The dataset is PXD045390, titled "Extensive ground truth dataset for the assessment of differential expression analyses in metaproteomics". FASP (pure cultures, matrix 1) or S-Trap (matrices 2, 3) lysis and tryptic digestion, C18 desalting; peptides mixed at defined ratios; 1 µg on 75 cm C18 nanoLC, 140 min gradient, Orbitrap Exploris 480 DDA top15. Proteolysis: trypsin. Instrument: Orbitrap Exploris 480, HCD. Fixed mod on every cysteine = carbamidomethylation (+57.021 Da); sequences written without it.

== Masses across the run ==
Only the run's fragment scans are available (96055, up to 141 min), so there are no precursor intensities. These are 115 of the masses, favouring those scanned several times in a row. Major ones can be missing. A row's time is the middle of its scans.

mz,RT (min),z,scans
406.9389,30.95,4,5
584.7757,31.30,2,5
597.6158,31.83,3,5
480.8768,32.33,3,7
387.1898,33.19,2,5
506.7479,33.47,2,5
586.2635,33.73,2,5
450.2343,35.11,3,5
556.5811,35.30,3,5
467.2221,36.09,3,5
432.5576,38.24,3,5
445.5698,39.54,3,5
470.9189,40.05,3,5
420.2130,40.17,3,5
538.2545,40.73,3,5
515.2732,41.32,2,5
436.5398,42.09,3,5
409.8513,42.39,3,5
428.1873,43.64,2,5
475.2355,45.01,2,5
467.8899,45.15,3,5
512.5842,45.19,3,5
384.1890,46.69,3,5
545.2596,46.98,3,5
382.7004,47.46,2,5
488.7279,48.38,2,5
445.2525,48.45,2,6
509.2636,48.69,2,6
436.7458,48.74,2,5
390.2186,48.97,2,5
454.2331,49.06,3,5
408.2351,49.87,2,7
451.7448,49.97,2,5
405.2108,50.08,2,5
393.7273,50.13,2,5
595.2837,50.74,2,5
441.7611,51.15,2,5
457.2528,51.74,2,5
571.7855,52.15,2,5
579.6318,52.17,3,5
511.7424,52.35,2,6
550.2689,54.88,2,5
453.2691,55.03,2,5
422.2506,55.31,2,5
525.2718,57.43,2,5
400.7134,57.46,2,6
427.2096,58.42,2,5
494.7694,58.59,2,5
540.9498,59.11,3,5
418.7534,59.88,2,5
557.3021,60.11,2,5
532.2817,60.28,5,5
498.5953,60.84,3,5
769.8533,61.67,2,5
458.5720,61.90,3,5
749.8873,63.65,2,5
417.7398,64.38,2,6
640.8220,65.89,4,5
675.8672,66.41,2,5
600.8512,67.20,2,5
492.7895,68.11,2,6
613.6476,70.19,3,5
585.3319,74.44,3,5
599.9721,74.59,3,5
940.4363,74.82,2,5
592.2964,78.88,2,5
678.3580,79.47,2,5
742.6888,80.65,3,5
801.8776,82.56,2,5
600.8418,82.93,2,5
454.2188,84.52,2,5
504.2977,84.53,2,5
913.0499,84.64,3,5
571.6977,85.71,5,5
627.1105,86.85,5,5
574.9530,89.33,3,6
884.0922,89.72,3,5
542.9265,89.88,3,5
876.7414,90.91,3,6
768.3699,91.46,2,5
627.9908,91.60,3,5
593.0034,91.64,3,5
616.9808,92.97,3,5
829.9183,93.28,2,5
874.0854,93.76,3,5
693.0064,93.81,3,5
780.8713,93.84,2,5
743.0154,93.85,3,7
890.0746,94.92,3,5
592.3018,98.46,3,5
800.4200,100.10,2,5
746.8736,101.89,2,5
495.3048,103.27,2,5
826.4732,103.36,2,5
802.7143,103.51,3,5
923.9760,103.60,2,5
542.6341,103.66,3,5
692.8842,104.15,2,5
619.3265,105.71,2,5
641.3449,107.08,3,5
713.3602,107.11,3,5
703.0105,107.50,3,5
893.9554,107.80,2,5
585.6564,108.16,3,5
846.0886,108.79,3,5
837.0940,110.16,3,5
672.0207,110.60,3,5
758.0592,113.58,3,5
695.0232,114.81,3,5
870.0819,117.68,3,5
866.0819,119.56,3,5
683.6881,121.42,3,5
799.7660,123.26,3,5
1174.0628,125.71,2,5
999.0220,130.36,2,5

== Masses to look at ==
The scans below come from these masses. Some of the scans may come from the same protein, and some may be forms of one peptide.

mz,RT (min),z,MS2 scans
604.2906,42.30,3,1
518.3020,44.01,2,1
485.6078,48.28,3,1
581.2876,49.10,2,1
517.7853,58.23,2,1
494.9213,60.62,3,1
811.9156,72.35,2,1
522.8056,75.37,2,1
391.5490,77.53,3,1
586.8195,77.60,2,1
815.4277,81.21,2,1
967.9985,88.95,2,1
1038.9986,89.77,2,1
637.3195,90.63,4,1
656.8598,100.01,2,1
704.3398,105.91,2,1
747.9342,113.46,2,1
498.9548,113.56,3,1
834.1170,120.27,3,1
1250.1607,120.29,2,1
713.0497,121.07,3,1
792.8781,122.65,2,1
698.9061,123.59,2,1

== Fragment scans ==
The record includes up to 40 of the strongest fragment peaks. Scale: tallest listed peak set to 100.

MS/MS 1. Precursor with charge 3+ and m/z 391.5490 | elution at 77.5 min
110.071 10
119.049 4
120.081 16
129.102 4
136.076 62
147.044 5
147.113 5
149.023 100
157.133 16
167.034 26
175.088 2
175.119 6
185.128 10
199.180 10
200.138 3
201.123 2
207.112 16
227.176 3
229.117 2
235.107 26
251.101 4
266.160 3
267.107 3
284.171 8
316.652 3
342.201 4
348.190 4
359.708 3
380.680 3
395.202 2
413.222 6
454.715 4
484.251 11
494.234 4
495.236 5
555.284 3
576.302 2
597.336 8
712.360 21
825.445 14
Peptide call: YALLDLAEHK [0.99]
Marked peaks:
  110.071 H immonium
  129.102 y1-H2O+
  136.076 Y immonium
  147.113 y1+
  157.133 internal-AL-CO
  185.128 internal-AL
  199.180 internal-LL-CO
  201.123 internal-LD-CO
  207.112 y3++
  227.176 internal-LL
  229.117 internal-LD
  235.107 b2+
  266.160 y2-H2O+
  267.107 internal-EH
  284.171 y2+
  342.201 internal-LLD
  348.190 b3+
  395.202 y3-H2O+
  484.251 y4+
  576.302 b5+
  597.336 y5+
  712.360 y6+
  825.445 y7+

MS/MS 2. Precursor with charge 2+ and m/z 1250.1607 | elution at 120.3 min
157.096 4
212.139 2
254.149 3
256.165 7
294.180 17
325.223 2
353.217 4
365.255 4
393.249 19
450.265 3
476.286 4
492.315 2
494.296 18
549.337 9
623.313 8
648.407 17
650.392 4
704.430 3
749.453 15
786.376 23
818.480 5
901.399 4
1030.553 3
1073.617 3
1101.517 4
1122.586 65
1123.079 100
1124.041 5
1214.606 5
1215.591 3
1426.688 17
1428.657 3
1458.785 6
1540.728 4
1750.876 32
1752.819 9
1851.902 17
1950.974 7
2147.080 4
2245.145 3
Peptide call: GVVPPVVTPLNPDLTVDYPSYTR [0.99]
Marked peaks:
  157.096 b2+
  256.165 b3+
  294.180 internal-VPP
  325.223 a4+
  353.217 b4+
  393.249 internal-VVPP
  450.265 b5+
  494.296 internal-PPVVT
  549.337 b6+
  623.313 y5+
  648.407 b7+
  749.453 b8+
  786.376 y6+
  901.399 y7+
  1101.517 y9+
  1122.586 y20++
  1123.079 y20++ M+1
  1214.606 y10+
  1426.688 y12+
  1540.728 y13+
  1750.876 y15+
  1851.902 y16+
  1950.974 y17+
  2147.080 y19+

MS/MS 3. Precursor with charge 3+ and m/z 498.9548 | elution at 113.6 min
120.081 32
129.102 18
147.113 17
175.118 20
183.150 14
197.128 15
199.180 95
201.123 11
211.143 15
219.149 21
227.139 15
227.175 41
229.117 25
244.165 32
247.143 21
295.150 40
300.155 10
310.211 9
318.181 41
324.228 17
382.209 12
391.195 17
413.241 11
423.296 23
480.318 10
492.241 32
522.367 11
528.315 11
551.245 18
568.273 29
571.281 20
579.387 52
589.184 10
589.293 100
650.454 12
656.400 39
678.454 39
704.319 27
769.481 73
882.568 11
Peptide call: VPLIVGVIDPTTDR [0.99]
Marked peaks:
  175.118 y1+
  197.128 b2+
  295.150 y5++
  300.155 internal-PTT
  310.211 b3+
  324.228 internal-PLI
  391.195 y3+
  423.296 b4+
  480.318 internal-PLIVG
  492.241 y4+
  522.367 b5+
  571.281 y5-H2O+
  579.387 b6+
  589.293 y5+
  678.454 b7+
  704.319 y6+

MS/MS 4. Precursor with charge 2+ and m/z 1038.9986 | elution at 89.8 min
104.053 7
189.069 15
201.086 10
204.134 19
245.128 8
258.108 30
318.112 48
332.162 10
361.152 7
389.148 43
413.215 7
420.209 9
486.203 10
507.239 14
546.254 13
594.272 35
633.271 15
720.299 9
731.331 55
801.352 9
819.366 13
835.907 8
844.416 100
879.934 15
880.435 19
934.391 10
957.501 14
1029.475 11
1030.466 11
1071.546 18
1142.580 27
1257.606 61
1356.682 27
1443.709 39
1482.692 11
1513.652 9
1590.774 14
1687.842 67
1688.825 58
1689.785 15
Peptide call: none found
Seems to contain ions of: MGEAPFSVDANLLHSSSEGK, charge 2, m/z 1038.49; its peaks: b2+ 189.069, y2+ 204.134, b3+ 318.112, b4+ 389.148, y4+ 420.209, b5+ 486.203, y5+ 507.239, y6+ 594.272, b6+ 633.271, b7+ 720.299, y7+ 731.331, b8+ 819.366, y8+ 844.416, b9+ 934.391, y9+ 957.501, y10+ 1071.546, y11+ 1142.580, y12+ 1257.606, y13+ 1356.682, y14+ 1443.709, y15+ 1590.774

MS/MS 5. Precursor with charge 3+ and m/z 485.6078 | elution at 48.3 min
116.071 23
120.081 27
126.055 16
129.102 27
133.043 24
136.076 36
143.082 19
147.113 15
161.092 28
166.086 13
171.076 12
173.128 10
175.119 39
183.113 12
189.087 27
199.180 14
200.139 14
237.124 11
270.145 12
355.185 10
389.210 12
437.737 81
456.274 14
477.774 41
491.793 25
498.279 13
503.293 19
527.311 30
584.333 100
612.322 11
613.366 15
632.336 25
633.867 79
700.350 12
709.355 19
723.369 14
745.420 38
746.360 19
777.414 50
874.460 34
Peptide call: STVNAAAARPVIER [0.99]
Marked peaks:
  161.092 a2+
  171.076 b2-H2O+
  175.119 y1+
  189.087 b2+
  270.145 b3-H2O+
  456.274 y8++
  491.793 y9++
  527.311 y10++
  584.333 y11++
  613.366 y5+
  632.336 b13-NH3++
  633.867 y12++

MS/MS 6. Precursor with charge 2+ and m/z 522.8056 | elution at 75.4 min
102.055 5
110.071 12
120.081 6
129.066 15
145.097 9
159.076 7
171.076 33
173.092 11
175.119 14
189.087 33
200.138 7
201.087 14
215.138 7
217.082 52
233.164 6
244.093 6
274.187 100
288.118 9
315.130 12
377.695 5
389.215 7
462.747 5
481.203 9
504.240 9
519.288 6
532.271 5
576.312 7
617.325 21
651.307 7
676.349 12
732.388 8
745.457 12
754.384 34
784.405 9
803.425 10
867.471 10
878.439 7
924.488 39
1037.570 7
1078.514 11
Peptide call: EAVGTVISLR [0.85]; anything else [0.15]
Marked peaks:
  102.055 a1+
  173.092 a2+
  175.119 y1+
  201.087 b2+
  745.457 y7+
Probable co-eluting peptide: TDAENLGLHIDDVR, charge 3, m/z 523.26; its peaks: b2+ 217.082, y2+ 274.187, b3+ 288.118, y3+ 389.215, y4+ 504.240, y5+ 617.325, y6+ 754.384, y7+ 867.471, y8+ 924.488, y9+ 1037.570

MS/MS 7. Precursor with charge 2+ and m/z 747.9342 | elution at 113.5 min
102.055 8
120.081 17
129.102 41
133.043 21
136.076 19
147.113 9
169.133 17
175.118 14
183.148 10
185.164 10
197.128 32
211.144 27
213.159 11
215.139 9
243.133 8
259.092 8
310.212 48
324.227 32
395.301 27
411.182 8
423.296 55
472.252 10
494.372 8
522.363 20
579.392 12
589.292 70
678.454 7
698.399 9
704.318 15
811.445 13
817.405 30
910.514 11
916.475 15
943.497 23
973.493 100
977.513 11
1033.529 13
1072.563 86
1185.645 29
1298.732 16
The same neutral mass as scan 3, at another charge and at about the same time. The peaks in common include scan 3's b3+, b4+, b5+, b6+, b7+, y1+, y5+ and y6+.
Peptide call: VPLIVGVIDPTTDR [0.99]
Marked peaks:
  169.133 a2+
  175.118 y1+
  183.148 internal-PL-CO
  185.164 internal-IV-CO
  197.128 b2+
  211.144 internal-PL
  213.159 internal-IV
  310.212 b3+
  324.227 internal-PLI
  395.301 a4+
  423.296 b4+
  494.372 a5+
  522.363 b5+
  579.392 b6+
  589.292 y5+
  678.454 b7+
  698.399 y13++
  704.318 y6+
  817.405 y7+
  916.475 y8+
  973.493 y9+
  1072.563 y10+
  1185.645 y11+
  1298.732 y12+

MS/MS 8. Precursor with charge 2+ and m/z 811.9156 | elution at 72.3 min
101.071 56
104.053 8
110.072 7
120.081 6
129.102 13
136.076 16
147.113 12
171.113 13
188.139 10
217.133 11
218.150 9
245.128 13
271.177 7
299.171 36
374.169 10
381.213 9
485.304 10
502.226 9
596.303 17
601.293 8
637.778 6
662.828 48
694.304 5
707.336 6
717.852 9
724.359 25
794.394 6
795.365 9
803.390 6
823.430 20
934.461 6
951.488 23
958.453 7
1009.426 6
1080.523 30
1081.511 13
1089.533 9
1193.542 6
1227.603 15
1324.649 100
Peptide call: IGQPFEQVQSQYAK [0.99]
Marked peaks:
  101.071 Q immonium
  120.081 F immonium
  129.102 y1-H2O+
  136.076 Y immonium
  147.113 y1+
  171.113 b2+
  217.133 internal-PF-CO
  218.150 y2+
  245.128 internal-PF
  271.177 a3+
  299.171 b3+
  374.169 internal-PFE
  381.213 y3+
  502.226 internal-QPFE
  596.303 y5+
  601.293 internal-PFEQV
  662.828 y11++
  707.336 y6-NH3+
  717.852 y12-H2O++
  724.359 y6+
  823.430 y7+
  934.461 y8-NH3+
  951.488 y8+
  1080.523 y9+
  1227.603 y10+
  1324.649 y11+

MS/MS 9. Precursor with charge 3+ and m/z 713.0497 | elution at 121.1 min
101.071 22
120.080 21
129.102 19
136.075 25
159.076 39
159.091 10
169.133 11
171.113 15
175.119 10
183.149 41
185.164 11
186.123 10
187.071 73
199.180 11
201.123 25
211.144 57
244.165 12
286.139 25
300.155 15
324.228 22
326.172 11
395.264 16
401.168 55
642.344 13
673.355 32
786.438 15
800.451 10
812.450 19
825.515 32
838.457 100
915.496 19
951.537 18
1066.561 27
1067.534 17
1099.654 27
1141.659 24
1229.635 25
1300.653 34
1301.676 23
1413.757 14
Peptide call: DAVDIPLIAYDIPVCVHVK [0.99]
Marked peaks:
  129.102 y1-H2O+
  136.075 Y immonium
  159.076 a2+
  171.113 internal-AV
  183.149 internal-IP-CO
  187.071 b2+
  211.144 internal-IP
  286.139 b3+
  324.228 internal-IPL
  326.172 internal-DIP
  395.264 internal-PLIA
  401.168 b4+
  642.344 y5+
  673.355 internal-PLIAYD
  812.450 y14++
  838.457 y7+
  951.537 y8+
  1066.561 y9+
  1229.635 y10+
  1300.653 y11+
  1413.757 y12+

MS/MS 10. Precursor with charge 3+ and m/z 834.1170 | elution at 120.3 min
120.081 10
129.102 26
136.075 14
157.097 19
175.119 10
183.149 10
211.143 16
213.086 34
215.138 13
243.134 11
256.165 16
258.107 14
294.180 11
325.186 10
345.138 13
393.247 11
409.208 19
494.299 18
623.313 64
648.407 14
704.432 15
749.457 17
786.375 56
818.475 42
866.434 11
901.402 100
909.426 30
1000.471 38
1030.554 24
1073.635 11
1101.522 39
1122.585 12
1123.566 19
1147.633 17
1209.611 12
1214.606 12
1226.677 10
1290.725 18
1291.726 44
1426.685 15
Peptide call: GVVPPVVTPLNPDLTVDYPSYTR selected as M+1 [0.90]
Marked peaks:
  129.102 a2+
  136.075 Y immonium
  157.097 b2+
  175.119 y1+
  183.149 internal-PL-CO
  211.143 internal-PL
  213.086 internal-PD
  215.138 internal-LT
  256.165 b3+
  294.180 internal-VPP
  325.186 internal-PLN
  393.247 internal-VVPP
  494.299 internal-PPVVT
  623.313 y5+
  648.407 b7+
  749.457 b8+
  786.375 y6+
  901.402 y7+
  1000.471 y8+
  1073.635 b11+
  1101.522 y9+
  1122.585 y20++
  1214.606 y10+
  1426.685 y12+

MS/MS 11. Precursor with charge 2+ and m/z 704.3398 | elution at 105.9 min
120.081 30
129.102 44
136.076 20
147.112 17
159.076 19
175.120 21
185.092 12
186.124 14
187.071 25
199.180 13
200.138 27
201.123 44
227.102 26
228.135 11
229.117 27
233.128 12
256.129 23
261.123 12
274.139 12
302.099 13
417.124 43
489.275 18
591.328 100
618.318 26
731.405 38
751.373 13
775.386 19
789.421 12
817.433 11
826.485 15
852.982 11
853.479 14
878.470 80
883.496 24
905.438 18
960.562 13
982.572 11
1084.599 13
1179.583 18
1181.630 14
Peptide call: DADDIFLESNLR [0.99]
Marked peaks:
  120.081 F immonium
  159.076 a2+
  175.120 y1+
  187.071 b2+
  302.099 b3+
  417.124 b4+
  489.275 y4+
  618.318 y5+
  731.405 y6+
  878.470 y7+

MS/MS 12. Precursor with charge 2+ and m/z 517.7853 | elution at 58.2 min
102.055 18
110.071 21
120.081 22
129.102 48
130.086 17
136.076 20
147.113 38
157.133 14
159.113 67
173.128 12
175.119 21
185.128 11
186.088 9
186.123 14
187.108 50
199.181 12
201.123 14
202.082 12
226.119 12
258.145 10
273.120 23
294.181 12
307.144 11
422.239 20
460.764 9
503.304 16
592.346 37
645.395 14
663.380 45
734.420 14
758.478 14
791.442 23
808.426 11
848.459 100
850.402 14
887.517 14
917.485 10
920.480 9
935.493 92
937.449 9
Peptide call: VSGGAAGIGAFK [0.99]
Marked peaks:
  120.081 F immonium
  129.102 y1-H2O+
  130.086 y1-NH3+
  147.113 y1+
  159.113 a2+
  186.088 internal-GGA
  187.108 b2+
  202.082 internal-SGG
  226.119 b3-H2O+
  273.120 internal-SGGA
  294.181 y2+
  422.239 y4+
  592.346 y6+
  663.380 y7+
  734.420 y8+
  791.442 y9+
  848.459 y10+
  917.485 y11-H2O+
  935.493 y11+

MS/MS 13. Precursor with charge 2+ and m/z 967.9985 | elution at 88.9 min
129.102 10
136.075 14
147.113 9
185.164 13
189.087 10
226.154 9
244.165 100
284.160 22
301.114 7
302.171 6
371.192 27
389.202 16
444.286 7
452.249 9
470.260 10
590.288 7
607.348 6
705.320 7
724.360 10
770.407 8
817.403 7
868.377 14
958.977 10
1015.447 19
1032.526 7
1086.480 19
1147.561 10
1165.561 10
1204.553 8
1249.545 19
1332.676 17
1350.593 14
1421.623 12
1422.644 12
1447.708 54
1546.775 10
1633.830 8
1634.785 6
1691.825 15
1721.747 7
Peptide call: none found

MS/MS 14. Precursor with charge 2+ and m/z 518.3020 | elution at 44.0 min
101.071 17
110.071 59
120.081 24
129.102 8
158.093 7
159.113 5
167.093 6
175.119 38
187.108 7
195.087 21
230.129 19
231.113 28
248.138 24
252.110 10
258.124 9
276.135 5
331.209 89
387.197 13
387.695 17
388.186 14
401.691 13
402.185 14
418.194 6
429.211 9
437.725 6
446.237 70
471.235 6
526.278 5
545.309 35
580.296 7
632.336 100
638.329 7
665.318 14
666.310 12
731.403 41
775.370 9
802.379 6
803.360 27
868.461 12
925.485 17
Peptide call: unknown

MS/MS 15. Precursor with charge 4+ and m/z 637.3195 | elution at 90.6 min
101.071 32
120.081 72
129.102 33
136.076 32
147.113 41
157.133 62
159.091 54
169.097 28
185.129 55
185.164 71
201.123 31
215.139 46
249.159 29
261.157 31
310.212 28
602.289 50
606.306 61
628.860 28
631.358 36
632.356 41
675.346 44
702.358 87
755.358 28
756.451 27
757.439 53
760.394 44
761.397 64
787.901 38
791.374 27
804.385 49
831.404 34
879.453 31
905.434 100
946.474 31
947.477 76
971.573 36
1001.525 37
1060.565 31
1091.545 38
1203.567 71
Peptide call: SIHDAETGAASVPSYLAPTQAFANK [0.60]; anything else [0.40]
Marked peaks:
  101.071 Q immonium
  120.081 F immonium
  129.102 y1-H2O+
  136.076 Y immonium
  147.113 y1+
  201.123 b2+
  261.157 y2+
  761.397 y7-H2O+
  791.374 b16-H2O++
  947.477 y9+
  1060.565 y10+

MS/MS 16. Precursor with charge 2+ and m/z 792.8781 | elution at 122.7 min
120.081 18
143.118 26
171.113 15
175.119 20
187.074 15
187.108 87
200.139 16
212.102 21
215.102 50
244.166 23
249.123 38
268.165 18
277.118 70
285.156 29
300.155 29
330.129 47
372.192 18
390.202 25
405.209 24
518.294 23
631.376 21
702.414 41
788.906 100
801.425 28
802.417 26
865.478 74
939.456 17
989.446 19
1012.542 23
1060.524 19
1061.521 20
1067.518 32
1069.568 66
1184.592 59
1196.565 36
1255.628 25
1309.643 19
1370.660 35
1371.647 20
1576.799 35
Peptide call: DVDADGFYALLTER [0.99]
Marked peaks:
  120.081 F immonium
  175.119 y1+
  187.108 a2+
  215.102 b2+
  330.129 b3+
  405.209 y3+
  518.294 y4+
  631.376 y5+
  702.414 y6+
  865.478 y7+
  1012.542 y8+
  1069.568 y9+
  1184.592 y10+
  1255.628 y11+
  1370.660 y12+
Probable co-eluting peptide: EFILADIPGLIEGAHEGVGIGDR, charge 3, m/z 793.42; its peaks: b2+ 277.118, b3+ 390.202, y11+ 1067.518, y12+ 1196.565, y13+ 1309.643, y16+ 1576.799

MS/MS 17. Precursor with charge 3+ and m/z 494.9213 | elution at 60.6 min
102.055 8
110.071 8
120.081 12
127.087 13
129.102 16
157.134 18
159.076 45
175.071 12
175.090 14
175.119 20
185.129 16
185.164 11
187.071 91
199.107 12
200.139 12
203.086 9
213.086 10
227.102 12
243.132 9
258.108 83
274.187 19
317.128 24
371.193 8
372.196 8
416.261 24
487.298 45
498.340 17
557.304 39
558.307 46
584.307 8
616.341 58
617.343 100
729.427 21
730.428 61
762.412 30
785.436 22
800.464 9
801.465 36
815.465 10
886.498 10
Peptide call: DSLSGHATSEPLLR [0.90]
Marked peaks:
  102.055 E immonium
  110.071 H immonium
  175.071 a2+
  175.119 y1+
  498.340 y4+
  584.307 y11++
  815.465 y7+
  886.498 y8+
Probable co-eluting peptide: DAALEAGAIR, charge 2, m/z 493.77; its peaks: b2+ 187.071, b3+ 258.108, b4+ 371.193, y4+ 416.261, y5+ 487.298, y6+ 616.341, y7+ 729.427, y8+ 800.464

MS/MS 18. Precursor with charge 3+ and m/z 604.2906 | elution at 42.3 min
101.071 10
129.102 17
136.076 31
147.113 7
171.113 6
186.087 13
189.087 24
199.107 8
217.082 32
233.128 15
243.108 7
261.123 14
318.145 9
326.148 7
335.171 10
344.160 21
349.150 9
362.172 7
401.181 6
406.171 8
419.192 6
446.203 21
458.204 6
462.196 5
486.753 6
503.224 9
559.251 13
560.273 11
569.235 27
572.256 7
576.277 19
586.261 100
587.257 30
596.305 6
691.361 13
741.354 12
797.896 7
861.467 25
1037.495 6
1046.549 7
Peptide call: SELSTANANYQAEKER [0.60]; anything else [0.40]
Marked peaks:
  101.071 Q immonium
  136.076 Y immonium
  189.087 a2+
  217.082 b2+
  741.354 y13++
  797.896 y14++
  1037.495 y8+

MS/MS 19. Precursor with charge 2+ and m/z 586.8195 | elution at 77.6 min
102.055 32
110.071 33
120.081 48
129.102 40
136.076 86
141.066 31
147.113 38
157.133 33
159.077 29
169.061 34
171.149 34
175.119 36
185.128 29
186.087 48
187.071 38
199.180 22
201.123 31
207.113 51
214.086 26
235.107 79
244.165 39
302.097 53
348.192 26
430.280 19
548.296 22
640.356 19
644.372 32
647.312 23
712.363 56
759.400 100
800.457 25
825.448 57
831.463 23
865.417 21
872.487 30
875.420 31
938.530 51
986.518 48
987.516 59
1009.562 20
Same neutral mass as scan 1, at another charge and at about the same time. The peaks in common include that scan's b2+, b3+, y1+, y6+ and y7+.
Peptide call: YALLDLAEHK [0.99]
Marked peaks:
  102.055 E immonium
  110.071 H immonium
  129.102 y1-H2O+
  136.076 Y immonium
  147.113 y1+
  207.113 a2+
  235.107 b2+
  348.192 b3+
  712.363 y6+
  825.448 y7+
  938.530 y8+
  1009.562 y9+
Probable co-eluting peptide: ADDIDDVIAAR, charge 2, m/z 587.29; its peaks: y1+ 175.119, b2+ 187.071, b3+ 302.097, y4+ 430.280, y6+ 644.372, y7+ 759.400, y8+ 872.487, y9+ 987.516

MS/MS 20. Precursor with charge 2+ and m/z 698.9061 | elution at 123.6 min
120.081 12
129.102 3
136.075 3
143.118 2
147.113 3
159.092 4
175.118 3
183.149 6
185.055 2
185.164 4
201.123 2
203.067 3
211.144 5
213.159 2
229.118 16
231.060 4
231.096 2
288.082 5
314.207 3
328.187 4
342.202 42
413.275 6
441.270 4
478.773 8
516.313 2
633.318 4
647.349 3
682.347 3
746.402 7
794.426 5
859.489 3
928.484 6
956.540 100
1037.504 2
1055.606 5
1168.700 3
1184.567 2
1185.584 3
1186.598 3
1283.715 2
Peptide call: IDLVPLIEESLR [0.99]
Marked peaks:
  175.118 y1+
  183.149 internal-PL-CO
  185.164 internal-LV-CO
  201.123 a2+
  211.144 internal-PL
  213.159 internal-LV
  229.118 b2+
  314.207 a3+
  328.187 internal-DLV
  342.202 b3+
  413.275 a4+
  441.270 b4+
  478.773 y8++
  633.318 y5+
  746.402 y6+
  859.489 y7+
  956.540 y8+
  1055.606 y9+
  1168.700 y10+
  1283.715 y11+
Probable co-eluting peptide: GGTGGVLSAPIFNEFMQAAVK, charge 3, m/z 698.70; its peaks: y1+ 147.113, y5+ 516.313, y6+ 647.349, y9+ 1037.504, y10+ 1184.567

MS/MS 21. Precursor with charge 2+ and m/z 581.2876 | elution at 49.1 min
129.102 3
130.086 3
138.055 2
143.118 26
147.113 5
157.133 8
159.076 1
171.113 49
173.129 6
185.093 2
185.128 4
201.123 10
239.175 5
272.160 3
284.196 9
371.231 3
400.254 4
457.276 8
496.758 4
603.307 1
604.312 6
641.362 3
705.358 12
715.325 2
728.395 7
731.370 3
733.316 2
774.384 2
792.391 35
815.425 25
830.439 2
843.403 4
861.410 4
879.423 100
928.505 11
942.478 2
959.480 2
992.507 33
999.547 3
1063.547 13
Peptide call: TTEVQLADER [0.90]
Marked peaks:
  185.093 b2-H2O+
  603.307 y5+
  731.370 y6+
  830.439 y7+
  959.480 y8+
Probable co-eluting peptide: VAISSTM[Oxidation]GPGVK, charge 2, m/z 581.81; its peaks: y1+ 147.113, b2+ 171.113, b3+ 284.196, b4+ 371.231, y4+ 400.254, y5+ 457.276, y6+ 604.312, y7+ 705.358, y8+ 792.391, y9+ 879.423, y10+ 992.507, y11+ 1063.547

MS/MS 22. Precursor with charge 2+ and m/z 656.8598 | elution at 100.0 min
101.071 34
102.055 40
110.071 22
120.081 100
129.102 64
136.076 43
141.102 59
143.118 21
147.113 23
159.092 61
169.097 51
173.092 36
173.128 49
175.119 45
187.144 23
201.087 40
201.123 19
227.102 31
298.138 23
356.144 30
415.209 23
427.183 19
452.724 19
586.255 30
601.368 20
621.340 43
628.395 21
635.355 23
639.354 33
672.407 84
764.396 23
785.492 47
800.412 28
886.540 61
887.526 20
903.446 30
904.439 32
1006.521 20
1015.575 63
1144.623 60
Peptide call: APEETIAELIAR [0.99]
Marked peaks:
  102.055 E immonium
  141.102 a2+
  169.097 b2+
  175.119 y1+
  298.138 b3+
  356.144 internal-PEE
  427.183 b4+
  601.368 y5+
  621.340 y11++
  672.407 y6+
  785.492 y7+
  886.540 y8+
  1015.575 y9+
  1144.623 y10+

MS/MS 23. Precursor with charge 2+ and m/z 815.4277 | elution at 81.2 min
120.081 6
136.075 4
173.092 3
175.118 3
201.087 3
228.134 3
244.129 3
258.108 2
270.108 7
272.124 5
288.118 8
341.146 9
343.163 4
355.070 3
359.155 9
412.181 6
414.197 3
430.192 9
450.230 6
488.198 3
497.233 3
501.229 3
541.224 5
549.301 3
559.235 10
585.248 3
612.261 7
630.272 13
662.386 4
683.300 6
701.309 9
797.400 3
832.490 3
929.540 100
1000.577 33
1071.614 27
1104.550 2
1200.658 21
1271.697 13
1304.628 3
Peptide call: ADTAAEAAPGLLVTSSR [0.99]
Marked peaks:
  173.092 internal-TA
  175.118 y1+
  201.087 internal-AE
  244.129 internal-TAA
  270.108 b3-H2O+
  272.124 internal-AAE
  288.118 b3+
  341.146 b4-H2O+
  343.163 internal-AAEA
  359.155 b4+
  412.181 b5-H2O+
  430.192 b5+
  450.230 y4+
  541.224 b6-H2O+
  549.301 y5+
  559.235 b6+
  612.261 b7-H2O+
  630.272 b7+
  662.386 y6+
  683.300 b8-H2O+
  701.309 b8+
  832.490 y8+
  929.540 y9+
  1000.577 y10+
  1071.614 y11+
  1200.658 y12+
  1271.697 y13+

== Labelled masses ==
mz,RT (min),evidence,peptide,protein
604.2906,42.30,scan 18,SELSTANANYQAEKER (uncertain),"histidine kinase (Q1MJC0), if the peptide is right"
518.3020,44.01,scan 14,unlabelled,-
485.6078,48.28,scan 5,STVNAAAARPVIER,histidine kinase (Q1MJC0)
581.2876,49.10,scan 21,TTEVQLADER,histidine kinase (Q1MJC0)
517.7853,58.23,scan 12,VSGGAAGIGAFK,Dihydropicolinate synthase family protein (Q1M4D2)
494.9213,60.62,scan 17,DSLSGHATSEPLLR,histidine kinase (Q1MJC0)
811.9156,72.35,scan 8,IGQPFEQVQSQYAK,histidine kinase (Q1MJC0)
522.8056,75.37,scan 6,EAVGTVISLR,histidine kinase (Q1MJC0)
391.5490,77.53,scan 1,YALLDLAEHK,Dihydropicolinate synthase family protein (Q1M4D2)
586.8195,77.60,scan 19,YALLDLAEHK,Dihydropicolinate synthase family protein (Q1M4D2)
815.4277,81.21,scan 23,ADTAAEAAPGLLVTSSR,Nucleoside hydrolase (Q1M4T0)
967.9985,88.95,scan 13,unlabelled,-
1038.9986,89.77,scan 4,unlabelled,-
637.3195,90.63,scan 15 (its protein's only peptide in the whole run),SIHDAETGAASVPSYLAPTQAFANK (uncertain),"Uncharacterized protein (A0A2K3DIH0), if the peptide is right (rests on one peptide)"
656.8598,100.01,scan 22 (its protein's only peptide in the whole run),APEETIAELIAR,Pilin protein (Q1MAH6) (rests on one peptide)
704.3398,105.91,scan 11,DADDIFLESNLR,histidine kinase (Q1MJC0)
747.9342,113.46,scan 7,VPLIVGVIDPTTDR,Dihydropicolinate synthase family protein (Q1M4D2)
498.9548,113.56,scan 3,VPLIVGVIDPTTDR,Dihydropicolinate synthase family protein (Q1M4D2)
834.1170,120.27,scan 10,GVVPPVVTPLNPDLTVDYPSYTR selected as M+1,Dihydropicolinate synthase family protein (Q1M4D2)
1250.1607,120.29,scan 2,GVVPPVVTPLNPDLTVDYPSYTR,Dihydropicolinate synthase family protein (Q1M4D2)
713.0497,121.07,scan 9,DAVDIPLIAYDIPVCVHVK,Dihydropicolinate synthase family protein (Q1M4D2)
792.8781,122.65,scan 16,DVDADGFYALLTER,Nucleoside hydrolase (Q1M4T0)
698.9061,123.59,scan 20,IDLVPLIEESLR,histidine kinase (Q1MJC0)

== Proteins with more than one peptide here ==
- Scans 1, 2, 3, 7, 9, 10, 12 and 19: 5 peptides of Dihydropicolinate synthase family protein (pRL120328, Q1M4D2, Rhizobium johnstonii). These scans cover residues 6-28, 73-86, 126-144, 174-183 and 254-265 of its 305 residues.
- Scans 5, 6, 8, 11, 17, 20 and 21: 7 peptides of histidine kinase (RL1445, Q1MJC0, Rhizobium johnstonii). These scans cover residues 26-39, 245-256, 429-442, 455-464, 621-632, 713-726 and 755-764 of its 769 residues. Scan 18 may belong here too.
- Scans 16 and 23: 2 peptides of Nucleoside hydrolase (pRL120178, Q1M4T0, Rhizobium johnstonii). These scans cover residues 294-307 and 314-330 of its 332 residues.